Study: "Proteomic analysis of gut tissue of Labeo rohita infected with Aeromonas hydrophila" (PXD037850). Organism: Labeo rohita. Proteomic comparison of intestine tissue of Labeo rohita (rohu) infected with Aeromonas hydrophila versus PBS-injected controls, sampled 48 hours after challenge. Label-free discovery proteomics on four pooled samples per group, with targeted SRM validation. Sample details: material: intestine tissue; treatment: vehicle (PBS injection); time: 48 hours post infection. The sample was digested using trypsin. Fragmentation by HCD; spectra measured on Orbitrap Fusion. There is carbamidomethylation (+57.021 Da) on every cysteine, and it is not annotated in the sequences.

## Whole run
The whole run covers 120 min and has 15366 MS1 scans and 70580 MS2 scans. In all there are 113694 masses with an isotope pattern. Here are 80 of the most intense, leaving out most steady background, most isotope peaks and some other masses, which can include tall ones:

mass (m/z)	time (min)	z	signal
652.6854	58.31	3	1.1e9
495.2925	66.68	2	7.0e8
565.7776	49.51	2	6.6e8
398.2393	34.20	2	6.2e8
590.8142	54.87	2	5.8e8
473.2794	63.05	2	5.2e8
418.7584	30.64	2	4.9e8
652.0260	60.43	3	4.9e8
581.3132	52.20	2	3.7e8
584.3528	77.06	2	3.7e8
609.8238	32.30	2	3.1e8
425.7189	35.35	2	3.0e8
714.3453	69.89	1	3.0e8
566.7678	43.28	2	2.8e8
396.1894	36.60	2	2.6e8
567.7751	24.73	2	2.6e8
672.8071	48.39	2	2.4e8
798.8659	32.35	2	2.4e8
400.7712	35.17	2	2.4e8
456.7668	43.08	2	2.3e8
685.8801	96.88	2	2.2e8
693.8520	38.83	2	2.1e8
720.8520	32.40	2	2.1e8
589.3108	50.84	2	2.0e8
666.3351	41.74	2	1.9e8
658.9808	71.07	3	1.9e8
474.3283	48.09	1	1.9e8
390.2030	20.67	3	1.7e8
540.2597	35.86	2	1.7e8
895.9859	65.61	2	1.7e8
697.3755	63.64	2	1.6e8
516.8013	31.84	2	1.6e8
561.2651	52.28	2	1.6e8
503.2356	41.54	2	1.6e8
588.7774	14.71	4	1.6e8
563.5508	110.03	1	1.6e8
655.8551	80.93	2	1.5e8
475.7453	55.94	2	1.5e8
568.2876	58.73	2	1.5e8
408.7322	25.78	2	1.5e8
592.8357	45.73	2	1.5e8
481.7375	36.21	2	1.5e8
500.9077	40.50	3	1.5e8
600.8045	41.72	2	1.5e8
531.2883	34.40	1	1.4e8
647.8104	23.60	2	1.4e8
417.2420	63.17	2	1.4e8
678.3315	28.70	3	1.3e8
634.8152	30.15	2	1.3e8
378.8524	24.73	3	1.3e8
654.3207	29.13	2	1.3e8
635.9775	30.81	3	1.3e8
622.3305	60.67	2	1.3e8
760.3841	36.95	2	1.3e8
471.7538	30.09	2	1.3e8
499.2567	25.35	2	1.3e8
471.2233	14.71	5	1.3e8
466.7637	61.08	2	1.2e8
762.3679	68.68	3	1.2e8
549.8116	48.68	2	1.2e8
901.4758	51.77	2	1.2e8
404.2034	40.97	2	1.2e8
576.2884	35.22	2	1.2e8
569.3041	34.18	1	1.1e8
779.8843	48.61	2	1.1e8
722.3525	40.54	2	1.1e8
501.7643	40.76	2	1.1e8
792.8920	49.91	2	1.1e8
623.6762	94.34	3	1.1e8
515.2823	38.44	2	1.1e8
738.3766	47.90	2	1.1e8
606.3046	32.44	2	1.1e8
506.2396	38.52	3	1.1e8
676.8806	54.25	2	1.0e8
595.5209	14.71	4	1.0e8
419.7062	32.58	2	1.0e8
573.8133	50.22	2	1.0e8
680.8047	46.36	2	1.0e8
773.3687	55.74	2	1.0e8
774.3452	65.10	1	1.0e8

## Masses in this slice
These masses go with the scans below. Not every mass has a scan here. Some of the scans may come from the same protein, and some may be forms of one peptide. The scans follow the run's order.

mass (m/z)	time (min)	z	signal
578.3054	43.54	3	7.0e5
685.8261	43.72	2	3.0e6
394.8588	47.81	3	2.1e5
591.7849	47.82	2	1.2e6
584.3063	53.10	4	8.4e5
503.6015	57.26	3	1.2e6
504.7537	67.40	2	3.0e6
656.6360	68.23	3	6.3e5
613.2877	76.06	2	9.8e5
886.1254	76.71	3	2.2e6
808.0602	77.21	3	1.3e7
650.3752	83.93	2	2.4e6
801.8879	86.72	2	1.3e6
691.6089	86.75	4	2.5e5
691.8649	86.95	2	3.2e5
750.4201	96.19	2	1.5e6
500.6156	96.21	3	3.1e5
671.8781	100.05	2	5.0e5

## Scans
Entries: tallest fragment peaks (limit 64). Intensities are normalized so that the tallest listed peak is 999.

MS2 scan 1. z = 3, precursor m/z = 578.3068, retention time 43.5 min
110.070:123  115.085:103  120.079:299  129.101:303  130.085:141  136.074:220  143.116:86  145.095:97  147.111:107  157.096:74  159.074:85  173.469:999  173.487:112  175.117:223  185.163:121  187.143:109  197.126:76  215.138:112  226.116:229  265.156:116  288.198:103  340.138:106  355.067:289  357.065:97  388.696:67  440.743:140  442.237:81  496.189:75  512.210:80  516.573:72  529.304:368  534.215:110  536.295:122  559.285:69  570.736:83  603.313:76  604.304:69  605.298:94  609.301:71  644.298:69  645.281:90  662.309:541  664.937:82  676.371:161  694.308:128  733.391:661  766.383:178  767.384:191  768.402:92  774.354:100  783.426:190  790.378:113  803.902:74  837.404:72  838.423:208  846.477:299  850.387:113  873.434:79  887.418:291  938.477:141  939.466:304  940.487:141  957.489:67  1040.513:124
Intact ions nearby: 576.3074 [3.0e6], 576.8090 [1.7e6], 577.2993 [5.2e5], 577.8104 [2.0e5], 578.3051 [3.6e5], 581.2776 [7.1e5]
Matched peaks: 147.111 y1, 529.304 y4, 265.156 y4^2, 676.371 y5, 733.391 y6, 846.477 y7, 536.295 y9^2, 157.096 b3^2, 662.309 b6, 887.418 b8, 129.101 y1-18, 130.085 y1-17, 644.298 b6-18, 645.281 b6-17, 534.215 internal-PSAYD, 120.079 Imm-F, 136.074 Imm-Y
Ranking:
- KPSAYDPQLGFPERK, probability 0.99

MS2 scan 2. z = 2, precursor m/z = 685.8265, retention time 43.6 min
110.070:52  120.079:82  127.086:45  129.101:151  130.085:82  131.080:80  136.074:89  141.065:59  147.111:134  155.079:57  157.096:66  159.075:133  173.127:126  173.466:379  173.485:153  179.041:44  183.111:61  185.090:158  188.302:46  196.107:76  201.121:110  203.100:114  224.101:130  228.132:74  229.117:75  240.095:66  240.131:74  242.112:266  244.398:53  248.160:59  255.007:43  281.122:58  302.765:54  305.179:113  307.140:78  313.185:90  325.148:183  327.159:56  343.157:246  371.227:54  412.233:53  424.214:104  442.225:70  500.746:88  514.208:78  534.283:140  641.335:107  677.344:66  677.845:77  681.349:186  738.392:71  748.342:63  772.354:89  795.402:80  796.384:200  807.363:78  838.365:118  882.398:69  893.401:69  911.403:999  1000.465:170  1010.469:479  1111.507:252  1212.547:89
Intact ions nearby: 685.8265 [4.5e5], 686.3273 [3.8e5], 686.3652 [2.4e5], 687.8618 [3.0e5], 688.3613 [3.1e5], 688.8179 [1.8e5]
Matched peaks: 147.111 y1, 248.160 y2, 305.179 y3, 534.283 y5, 681.349 y6, 796.384 y7, 911.403 y8, 1010.469 y9, 1111.507 y10, 159.075 b2, 129.101 y1-18, 130.085 y1-17, 893.401 y8-18, 141.065 b2-18, 242.112 b3-18, 343.157 b4-18, 442.225 b5-18, 131.080 a2, 173.127 internal-TV-28, 183.111 internal-TV-18, 185.090 internal-TT-18, 201.121 internal-TV, 203.100 internal-TT, 120.079 Imm-F
Ranking:
- GTTTVDDFTQGTK, probability 0.99

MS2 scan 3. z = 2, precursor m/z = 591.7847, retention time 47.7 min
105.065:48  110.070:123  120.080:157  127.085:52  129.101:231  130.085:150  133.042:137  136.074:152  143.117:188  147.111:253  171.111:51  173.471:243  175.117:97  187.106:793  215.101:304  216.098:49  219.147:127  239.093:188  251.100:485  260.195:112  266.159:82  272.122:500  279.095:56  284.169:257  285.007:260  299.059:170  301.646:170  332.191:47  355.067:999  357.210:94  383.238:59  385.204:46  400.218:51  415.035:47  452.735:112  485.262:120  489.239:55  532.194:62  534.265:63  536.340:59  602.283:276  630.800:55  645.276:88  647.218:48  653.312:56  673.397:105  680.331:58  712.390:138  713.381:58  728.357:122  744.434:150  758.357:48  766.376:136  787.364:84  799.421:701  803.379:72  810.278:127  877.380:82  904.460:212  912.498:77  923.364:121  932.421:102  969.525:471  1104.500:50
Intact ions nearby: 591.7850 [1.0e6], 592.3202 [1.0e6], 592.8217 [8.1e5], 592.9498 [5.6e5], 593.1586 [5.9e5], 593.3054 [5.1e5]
Matched peaks: 147.111 y1, 260.195 y2, 536.340 y4, 673.397 y5, 744.434 y6, 904.460 y7, 452.735 y7^2, 534.265 y8^2, 279.095 b2, 647.218 b5, 810.278 b6, 923.364 b7, 129.101 y1-18, 130.085 y1-17, 251.100 a2, 532.194 internal-YCAH, 110.070 Imm-H, 133.042 Imm-C(cam), 136.074 Imm-Y
Ranking:
- DYCAHYLLK, probability 0.99
Another precursor seems to contribute: DVGISSELVHK, charge 2, m/z 592.32; its peaks: 215.101 b2, 272.122 b3, 284.169 y2, 383.238 y3, 385.204 b4, 712.390 y6, 799.421 y7, 969.525 y9

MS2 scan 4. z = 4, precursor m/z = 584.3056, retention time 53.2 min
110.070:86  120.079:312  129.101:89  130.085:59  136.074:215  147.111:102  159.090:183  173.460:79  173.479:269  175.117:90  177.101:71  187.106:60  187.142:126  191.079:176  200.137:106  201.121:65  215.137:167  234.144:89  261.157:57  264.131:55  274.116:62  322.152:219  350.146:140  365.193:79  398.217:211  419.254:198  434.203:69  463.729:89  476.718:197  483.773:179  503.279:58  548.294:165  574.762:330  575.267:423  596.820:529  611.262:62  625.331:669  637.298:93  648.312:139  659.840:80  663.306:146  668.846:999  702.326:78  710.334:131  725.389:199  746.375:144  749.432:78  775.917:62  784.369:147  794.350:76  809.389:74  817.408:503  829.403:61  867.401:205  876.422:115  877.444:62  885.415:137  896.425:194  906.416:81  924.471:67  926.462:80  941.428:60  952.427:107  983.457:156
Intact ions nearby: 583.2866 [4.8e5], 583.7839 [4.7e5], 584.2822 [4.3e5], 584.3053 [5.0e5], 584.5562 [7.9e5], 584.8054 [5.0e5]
Matched peaks: 175.117 y1, 419.254 y8^2, 483.773 y9^2, 548.294 y10^2, 596.820 y11^2, 398.217 y11^3, 625.331 y12^2, 668.846 y13^2, 725.389 y14^2, 775.917 y15^2, 365.193 b3, 637.298 b6, 784.369 b7, 885.415 b8, 749.432 y7-17, 659.840 y13-18^2, 867.401 b8-18, 434.203 b8-18^2, 200.137 a2, 187.142 internal-TL-28, 201.121 internal-LS, 215.137 internal-TL, 110.070 Imm-H, 120.079 Imm-F
Ranking:
- NLHQSGFTLSGPEEAPIRPAGR, probability 0.99

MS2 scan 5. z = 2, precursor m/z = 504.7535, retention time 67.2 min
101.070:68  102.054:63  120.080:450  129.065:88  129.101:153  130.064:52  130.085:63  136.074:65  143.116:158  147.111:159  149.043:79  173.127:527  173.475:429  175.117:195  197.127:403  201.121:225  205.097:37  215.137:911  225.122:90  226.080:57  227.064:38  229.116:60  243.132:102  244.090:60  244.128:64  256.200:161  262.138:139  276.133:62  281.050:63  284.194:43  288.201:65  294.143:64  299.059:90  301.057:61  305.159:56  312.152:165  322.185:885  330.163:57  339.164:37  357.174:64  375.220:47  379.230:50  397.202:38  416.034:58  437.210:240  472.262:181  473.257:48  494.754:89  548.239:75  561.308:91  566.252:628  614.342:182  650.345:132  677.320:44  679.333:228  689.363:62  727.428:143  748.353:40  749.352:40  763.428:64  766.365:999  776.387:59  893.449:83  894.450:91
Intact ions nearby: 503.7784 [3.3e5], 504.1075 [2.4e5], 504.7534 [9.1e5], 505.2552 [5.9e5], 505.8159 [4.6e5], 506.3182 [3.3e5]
Matched peaks: 175.117 y1, 322.185 y2, 437.210 y3, 566.252 y4, 679.333 y5, 766.365 y6, 243.132 b2, 330.163 b3, 305.159 y2-17, 548.239 y4-18, 748.353 y6-18, 225.122 b2-18, 312.152 b3-18, 102.054 a1, 215.137 a2, 173.127 internal-IS-28, 201.121 internal-IS, 120.080 Imm-F
Ranking:
- EISLEDFR, probability 0.99

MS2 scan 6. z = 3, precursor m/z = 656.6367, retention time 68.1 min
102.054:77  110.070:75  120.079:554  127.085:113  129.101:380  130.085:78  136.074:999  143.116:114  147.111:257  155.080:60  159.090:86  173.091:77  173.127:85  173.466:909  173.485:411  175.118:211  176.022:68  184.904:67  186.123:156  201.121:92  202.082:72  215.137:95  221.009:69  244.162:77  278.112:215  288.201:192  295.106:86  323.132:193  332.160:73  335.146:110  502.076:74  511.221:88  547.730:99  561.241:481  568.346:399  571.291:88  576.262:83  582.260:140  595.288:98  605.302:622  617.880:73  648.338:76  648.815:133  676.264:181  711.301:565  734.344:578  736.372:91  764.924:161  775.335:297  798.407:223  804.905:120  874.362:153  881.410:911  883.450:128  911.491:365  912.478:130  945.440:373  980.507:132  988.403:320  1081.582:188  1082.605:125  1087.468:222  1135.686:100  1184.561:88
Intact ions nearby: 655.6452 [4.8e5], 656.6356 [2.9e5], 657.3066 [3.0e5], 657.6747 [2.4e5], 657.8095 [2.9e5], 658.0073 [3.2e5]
Matched peaks: 175.118 y1, 288.201 y2, 605.302 y5, 734.344 y6, 881.410 y7, 511.221 b5, 582.260 b6, 711.301 b7, 874.362 b8, 988.403 b9, 1087.468 b10, 335.146 b3-18, 202.082 internal-NS, 278.112 internal-YN, 102.054 Imm-E, 110.070 Imm-H, 120.079 Imm-F, 136.074 Imm-Y
Ranking:
- THNSAAEYNVFEGMELR, probability 0.99

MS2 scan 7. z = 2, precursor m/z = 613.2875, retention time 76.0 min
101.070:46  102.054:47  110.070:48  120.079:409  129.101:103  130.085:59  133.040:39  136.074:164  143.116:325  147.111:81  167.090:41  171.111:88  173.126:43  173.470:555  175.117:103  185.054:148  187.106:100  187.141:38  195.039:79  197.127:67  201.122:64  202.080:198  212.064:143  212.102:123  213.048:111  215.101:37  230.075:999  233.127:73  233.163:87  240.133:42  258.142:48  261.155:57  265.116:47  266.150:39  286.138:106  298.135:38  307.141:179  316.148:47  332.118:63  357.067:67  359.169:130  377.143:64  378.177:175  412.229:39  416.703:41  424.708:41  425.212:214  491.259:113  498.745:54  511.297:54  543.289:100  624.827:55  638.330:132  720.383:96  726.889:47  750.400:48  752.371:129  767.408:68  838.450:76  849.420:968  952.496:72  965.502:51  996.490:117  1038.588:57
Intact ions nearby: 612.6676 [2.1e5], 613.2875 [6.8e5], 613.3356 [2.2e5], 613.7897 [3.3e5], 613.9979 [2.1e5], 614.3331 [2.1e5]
Matched peaks: 147.111 y1, 307.141 y2, 378.177 y3, 491.259 y4, 638.330 y5, 752.371 y6, 849.420 y7, 425.212 y7^2, 996.490 y8, 498.745 y8^2, 230.075 b2, 377.143 b3, 129.101 y1-18, 130.085 y1-17, 416.703 y7-17^2, 212.064 b2-18, 213.048 b2-17, 202.080 a2, 212.102 internal-PN, 359.169 internal-NFP, 543.289 internal-PNFLA, 120.079 Imm-F, 133.040 Imm-C(cam)
Ranking:
- DNFPNFLACK, probability 0.99

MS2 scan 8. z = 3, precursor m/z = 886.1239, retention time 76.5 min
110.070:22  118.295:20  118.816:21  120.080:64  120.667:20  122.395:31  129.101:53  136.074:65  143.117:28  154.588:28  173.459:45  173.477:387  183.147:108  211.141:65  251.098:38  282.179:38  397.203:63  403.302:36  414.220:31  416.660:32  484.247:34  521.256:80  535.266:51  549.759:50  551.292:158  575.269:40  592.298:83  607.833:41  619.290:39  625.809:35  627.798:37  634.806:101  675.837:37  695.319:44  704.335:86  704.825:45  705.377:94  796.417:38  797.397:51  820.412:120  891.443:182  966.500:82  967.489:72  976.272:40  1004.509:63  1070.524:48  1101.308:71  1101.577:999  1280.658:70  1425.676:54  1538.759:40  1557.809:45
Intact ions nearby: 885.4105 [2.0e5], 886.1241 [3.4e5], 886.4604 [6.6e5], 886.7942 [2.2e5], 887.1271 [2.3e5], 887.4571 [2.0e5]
Matched peaks: 521.256 y5, 592.298 y6, 705.377 y7, 820.412 y8, 891.443 y9, 1101.577 y11, 551.292 y11^2, 607.833 y12^2, 397.203 b4, 966.500 b9, 634.806 b12^2, 575.269 y6-17, 625.809 b12-18^2, 143.117 a2, 183.147 internal-LP-28, 211.141 internal-LP, 282.179 internal-PIA, 110.070 Imm-H, 120.080 Imm-F
Ranking:
- VAPEHTIFASNTSSLPIADIASSTAR, probability 0.90

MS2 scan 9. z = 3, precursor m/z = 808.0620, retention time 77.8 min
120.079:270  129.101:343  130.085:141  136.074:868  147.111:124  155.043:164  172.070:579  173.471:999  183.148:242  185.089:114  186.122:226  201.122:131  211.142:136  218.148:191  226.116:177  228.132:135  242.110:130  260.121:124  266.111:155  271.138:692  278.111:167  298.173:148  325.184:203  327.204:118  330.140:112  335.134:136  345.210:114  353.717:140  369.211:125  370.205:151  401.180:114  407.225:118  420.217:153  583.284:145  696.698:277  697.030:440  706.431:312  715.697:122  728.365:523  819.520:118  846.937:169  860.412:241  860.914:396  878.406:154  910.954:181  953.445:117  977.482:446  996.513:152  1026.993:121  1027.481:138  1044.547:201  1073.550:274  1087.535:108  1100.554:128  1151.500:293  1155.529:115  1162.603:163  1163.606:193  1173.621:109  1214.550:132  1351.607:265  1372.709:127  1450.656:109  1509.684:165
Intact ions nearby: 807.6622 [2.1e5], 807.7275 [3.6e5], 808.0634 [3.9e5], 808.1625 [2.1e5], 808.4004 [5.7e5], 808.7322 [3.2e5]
Matched peaks: 147.111 y1, 420.217 y3, 583.284 y4, 878.406 y7, 1151.500 y10, 1351.607 y12, 1509.684 y14, 860.412 y16^2, 953.445 y18^2, 172.070 b2, 271.138 b3, 370.205 b4, 129.101 y1-18, 130.085 y1-17, 155.043 b2-17, 298.173 internal-PIS, 369.211 internal-PISA, 120.079 Imm-F, 136.074 Imm-Y, 860.914 y16^2 isotope
Ranking:
- GNVVFGEPISASLGTDGTHYWSK, probability 0.99

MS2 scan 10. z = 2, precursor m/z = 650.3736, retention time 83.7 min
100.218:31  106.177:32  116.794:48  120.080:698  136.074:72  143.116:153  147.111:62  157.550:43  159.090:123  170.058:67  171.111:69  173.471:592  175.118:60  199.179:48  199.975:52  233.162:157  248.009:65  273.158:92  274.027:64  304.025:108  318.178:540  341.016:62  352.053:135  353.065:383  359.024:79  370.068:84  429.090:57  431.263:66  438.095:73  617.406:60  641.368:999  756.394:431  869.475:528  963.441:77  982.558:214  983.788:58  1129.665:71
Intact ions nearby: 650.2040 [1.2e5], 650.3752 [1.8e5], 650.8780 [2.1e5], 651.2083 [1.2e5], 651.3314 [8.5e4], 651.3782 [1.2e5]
Matched peaks: 175.118 y1, 641.368 y6, 756.394 y7, 869.475 y8, 982.558 y9, 171.111 b2, 318.178 b3, 431.263 b4, 143.116 a2, 120.080 Imm-F
Ranking:
- GLFIIDPNGVVR, probability 0.99

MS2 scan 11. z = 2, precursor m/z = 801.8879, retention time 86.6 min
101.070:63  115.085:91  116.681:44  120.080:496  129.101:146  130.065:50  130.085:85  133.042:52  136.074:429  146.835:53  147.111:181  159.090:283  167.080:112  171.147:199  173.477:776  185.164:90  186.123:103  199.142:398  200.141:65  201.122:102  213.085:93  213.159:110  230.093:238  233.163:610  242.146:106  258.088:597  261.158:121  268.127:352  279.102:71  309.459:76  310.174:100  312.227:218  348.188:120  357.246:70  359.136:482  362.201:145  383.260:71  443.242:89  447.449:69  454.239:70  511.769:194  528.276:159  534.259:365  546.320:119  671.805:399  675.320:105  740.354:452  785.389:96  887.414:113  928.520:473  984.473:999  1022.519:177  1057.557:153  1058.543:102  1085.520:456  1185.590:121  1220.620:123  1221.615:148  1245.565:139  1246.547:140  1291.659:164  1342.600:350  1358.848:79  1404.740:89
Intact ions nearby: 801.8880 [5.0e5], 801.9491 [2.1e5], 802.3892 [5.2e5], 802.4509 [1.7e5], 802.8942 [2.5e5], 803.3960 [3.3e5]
Matched peaks: 147.111 y1, 310.174 y2, 528.276 y4, 740.354 y6, 887.414 y7, 984.473 y8, 1085.520 y9, 1342.600 y11, 671.805 y11^2, 261.158 b2, 129.101 y1-18, 130.085 y1-17, 534.259 y9-18^2, 233.163 a2, 213.085 internal-PD, 230.093 internal-PC-28, 258.088 internal-PC, 359.136 internal-PCT, 120.080 Imm-F, 133.042 Imm-C(cam), 136.074 Imm-Y
Ranking:
- FIPCTPFPDFAYK, probability 0.99

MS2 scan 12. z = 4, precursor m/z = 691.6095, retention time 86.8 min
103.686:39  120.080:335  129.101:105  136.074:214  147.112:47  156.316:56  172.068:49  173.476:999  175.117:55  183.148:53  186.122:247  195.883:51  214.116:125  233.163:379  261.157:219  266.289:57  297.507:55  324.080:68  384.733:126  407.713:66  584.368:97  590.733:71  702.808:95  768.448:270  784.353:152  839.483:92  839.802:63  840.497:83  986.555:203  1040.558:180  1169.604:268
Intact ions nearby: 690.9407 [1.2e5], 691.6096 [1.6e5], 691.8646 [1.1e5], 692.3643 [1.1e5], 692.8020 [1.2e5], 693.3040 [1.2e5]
Matched peaks: 147.112 y1, 584.368 y5, 768.448 y7, 384.733 y7^2, 839.483 y8, 986.555 y9, 261.157 b2, 784.353 b13^2, 129.101 y1-18, 233.163 a2, 120.080 Imm-F
Ranking:
- FIIDGWHEKDPDNPLFAPSPLLNK, probability 0.90

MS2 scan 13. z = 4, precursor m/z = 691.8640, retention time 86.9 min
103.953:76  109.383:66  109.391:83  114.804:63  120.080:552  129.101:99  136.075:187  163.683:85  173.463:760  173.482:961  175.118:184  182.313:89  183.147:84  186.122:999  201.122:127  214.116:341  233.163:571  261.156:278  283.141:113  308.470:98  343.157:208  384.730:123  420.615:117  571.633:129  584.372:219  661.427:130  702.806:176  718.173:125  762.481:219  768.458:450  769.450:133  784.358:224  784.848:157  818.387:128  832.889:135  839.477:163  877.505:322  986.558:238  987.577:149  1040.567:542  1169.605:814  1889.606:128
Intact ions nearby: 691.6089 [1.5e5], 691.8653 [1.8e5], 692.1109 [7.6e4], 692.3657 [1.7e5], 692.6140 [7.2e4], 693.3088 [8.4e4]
Matched peaks: 584.372 y5, 768.458 y7, 384.730 y7^2, 839.477 y8, 986.558 y9, 261.156 b2, 784.358 b13^2, 832.889 b14^2, 129.101 y1-18, 233.163 a2, 120.080 Imm-F
Ranking:
- FIIDGWHEKDPDNPLFAPSPLLNK via the M+1 peak, probability 0.90

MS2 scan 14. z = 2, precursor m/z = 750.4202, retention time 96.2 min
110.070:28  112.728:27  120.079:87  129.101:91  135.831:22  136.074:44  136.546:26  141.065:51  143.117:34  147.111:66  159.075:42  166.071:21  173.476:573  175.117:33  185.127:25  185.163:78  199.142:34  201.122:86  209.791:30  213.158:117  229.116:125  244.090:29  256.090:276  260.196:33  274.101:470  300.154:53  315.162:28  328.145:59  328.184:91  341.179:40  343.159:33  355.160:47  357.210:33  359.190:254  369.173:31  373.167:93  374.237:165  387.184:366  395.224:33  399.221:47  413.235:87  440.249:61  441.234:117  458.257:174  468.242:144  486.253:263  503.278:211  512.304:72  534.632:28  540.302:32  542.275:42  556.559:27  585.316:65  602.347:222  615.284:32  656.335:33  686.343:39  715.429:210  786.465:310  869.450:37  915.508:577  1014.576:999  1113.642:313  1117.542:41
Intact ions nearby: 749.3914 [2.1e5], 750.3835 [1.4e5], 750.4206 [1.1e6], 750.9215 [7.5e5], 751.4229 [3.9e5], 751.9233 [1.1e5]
Matched peaks: 147.111 y1, 260.196 y2, 374.237 y3, 503.278 y4, 602.347 y5, 715.429 y6, 786.465 y7, 915.508 y8, 458.257 y8^2, 1014.576 y9, 1113.642 y10, 159.075 b2, 274.101 b3, 387.184 b4, 486.253 b5, 585.316 b6, 129.101 y1-18, 357.210 y3-17, 141.065 b2-18, 256.090 b3-18, 369.173 b4-18, 468.242 b5-18, 359.190 a4, 185.127 internal-AI, 185.163 internal-LV-28, 199.142 internal-VV, 201.122 internal-DL-28, 213.158 internal-LV, 229.116 internal-DL, 244.090 internal-EN, 300.154 internal-VEA, 328.184 internal-DLV, 343.159 internal-VEN, 399.221 internal-VVEA, 413.235 internal-VEAI
Ranking:
- GTDLVVEAIVENLK, probability 0.99

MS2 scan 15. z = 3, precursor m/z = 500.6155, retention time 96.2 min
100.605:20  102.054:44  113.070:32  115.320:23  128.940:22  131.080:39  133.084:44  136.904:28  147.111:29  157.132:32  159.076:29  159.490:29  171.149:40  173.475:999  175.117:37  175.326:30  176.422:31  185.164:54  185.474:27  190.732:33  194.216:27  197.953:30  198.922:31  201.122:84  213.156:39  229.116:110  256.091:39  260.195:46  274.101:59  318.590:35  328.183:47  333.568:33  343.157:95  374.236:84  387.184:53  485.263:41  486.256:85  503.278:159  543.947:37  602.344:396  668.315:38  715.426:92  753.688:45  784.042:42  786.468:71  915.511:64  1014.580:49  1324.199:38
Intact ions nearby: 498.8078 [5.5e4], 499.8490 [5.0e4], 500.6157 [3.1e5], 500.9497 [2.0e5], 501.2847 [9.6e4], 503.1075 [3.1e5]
The same neutral mass as scan 14, in a different charge state and at about the same time. Recurring here: scan 14's y2, y3, y4, y5, y6, y7, y8 and y9.
Matched peaks: 147.111 y1, 260.195 y2, 374.236 y3, 503.278 y4, 602.344 y5, 715.426 y6, 786.468 y7, 915.511 y8, 1014.580 y9, 159.076 b2, 274.101 b3, 387.184 b4, 486.256 b5, 485.263 y4-18, 256.091 b3-18, 131.080 a2, 328.183 internal-DLV, 343.157 internal-VEN, 102.054 Imm-E
Ranking:
- GTDLVVEAIVENLK, probability 0.99

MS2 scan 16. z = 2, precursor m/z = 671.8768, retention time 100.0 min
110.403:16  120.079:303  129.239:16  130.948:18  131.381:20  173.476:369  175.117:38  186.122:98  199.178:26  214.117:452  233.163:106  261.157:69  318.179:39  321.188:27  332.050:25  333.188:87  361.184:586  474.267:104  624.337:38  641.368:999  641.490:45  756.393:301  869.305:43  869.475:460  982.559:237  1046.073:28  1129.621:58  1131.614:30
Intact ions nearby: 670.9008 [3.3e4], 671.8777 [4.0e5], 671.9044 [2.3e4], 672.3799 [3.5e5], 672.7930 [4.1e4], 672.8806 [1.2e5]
Against scan 10, the neutral mass is about 43.01 Da heavier. The peaks in common include that scan's y1, y6, y7, y8 and y9. Moved by the same mass: that scan's b2 to 214.117, b3 to 361.184, b4 to 474.267.
Matched peaks: 175.117 y1, 641.368 y6, 321.188 y6^2, 756.393 y7, 869.475 y8, 982.559 y9, 1129.621 y10, 214.117 b2, 361.184 b3, 474.267 b4, 624.337 y6-17, 186.122 a2, 333.188 a3, 233.163 internal-LF-28, 261.157 internal-LF, 120.079 Imm-F
Ranking:
- (carb)-GLFIIDPNGVVR, probability 0.85

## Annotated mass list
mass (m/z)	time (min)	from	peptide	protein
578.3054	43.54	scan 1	KPSAYDPQLGFPERK	NADH dehydrogenase [ubiquinone] 1 beta subcomplex subunit 7 (A0A498MI42)
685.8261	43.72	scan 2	GTTTVDDFTQGTK	procollagen-proline 4-dioxygenase (A0A498N6P6)
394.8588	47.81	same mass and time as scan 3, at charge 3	DYCAHYLLK	NADH dehydrogenase [ubiquinone] 1 beta subcomplex subunit 7 (A0A498MI42)
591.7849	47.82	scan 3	DYCAHYLLK	NADH dehydrogenase [ubiquinone] 1 beta subcomplex subunit 7 (A0A498MI42)
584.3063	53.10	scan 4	NLHQSGFTLSGPEEAPIRPAGR	procollagen-proline 4-dioxygenase (A0A498N6P6)
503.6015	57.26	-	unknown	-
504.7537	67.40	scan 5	EISLEDFR	Thioredoxin-dependent peroxide reductase, mitochondrial (A0ABQ8M5B2)
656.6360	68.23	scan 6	THNSAAEYNVFEGMELR	procollagen-proline 4-dioxygenase (A0A498N6P6)
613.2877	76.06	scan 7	DNFPNFLACK	NADH dehydrogenase [ubiquinone] 1 beta subcomplex subunit 7 (A0A498MI42)
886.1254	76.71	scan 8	VAPEHTIFASNTSSLPIADIASSTAR	Cytochrome P450 2U1 (A0A498LQX9)
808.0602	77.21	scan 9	GNVVFGEPISASLGTDGTHYWSK	procollagen-proline 4-dioxygenase (A0A498N6P6)
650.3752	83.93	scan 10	GLFIIDPNGVVR	Thioredoxin-dependent peroxide reductase, mitochondrial (A0ABQ8M5B2)
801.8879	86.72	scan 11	FIPCTPFPDFAYK	procollagen-proline 4-dioxygenase (A0A498N6P6)
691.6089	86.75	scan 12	FIIDGWHEKDPDNPLFAPSPLLNK	Cytochrome P450 2U1 (A0A498LQX9)
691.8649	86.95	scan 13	FIIDGWHEKDPDNPLFAPSPLLNK via the M+1 peak	Cytochrome P450 2U1 (A0A498LQX9)
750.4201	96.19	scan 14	GTDLVVEAIVENLK	Cytochrome P450 2U1 (A0A498LQX9)
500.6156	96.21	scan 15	GTDLVVEAIVENLK	Cytochrome P450 2U1 (A0A498LQX9)
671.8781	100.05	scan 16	(carb)-GLFIIDPNGVVR	Thioredoxin-dependent peroxide reductase, mitochondrial (A0ABQ8M5B2)

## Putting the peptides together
- Scans 1, 3 and 7: 3 peptides of NADH dehydrogenase [ubiquinone] 1 beta subcomplex subunit 7 (ROHU_026173, A0A498MI42). These scans cover residues 21-35, 57-65 and 72-81 of its 120 residues.
- Scans 2, 4, 6, 9 and 11: 5 peptides of procollagen-proline 4-dioxygenase (ROHU_019102, A0A498N6P6). These scans cover residues 2157-2169, 2344-2366, 2497-2513, 2541-2553 and 2603-2624 of its 2640 residues.
- Scans 5, 10 and 16: 2 peptides of Thioredoxin-dependent peroxide reductase, mitochondrial (H4Q32_009123, A0ABQ8M5B2). These scans cover residues 94-101 and 195-206 of its 265 residues.
- Scans 8, 12, 13, 14 and 15: 3 peptides of Cytochrome P450 2U1 (ROHU_011266, A0A498LQX9). These scans cover residues 592-605, 617-642 and 752-775 of its 794 residues.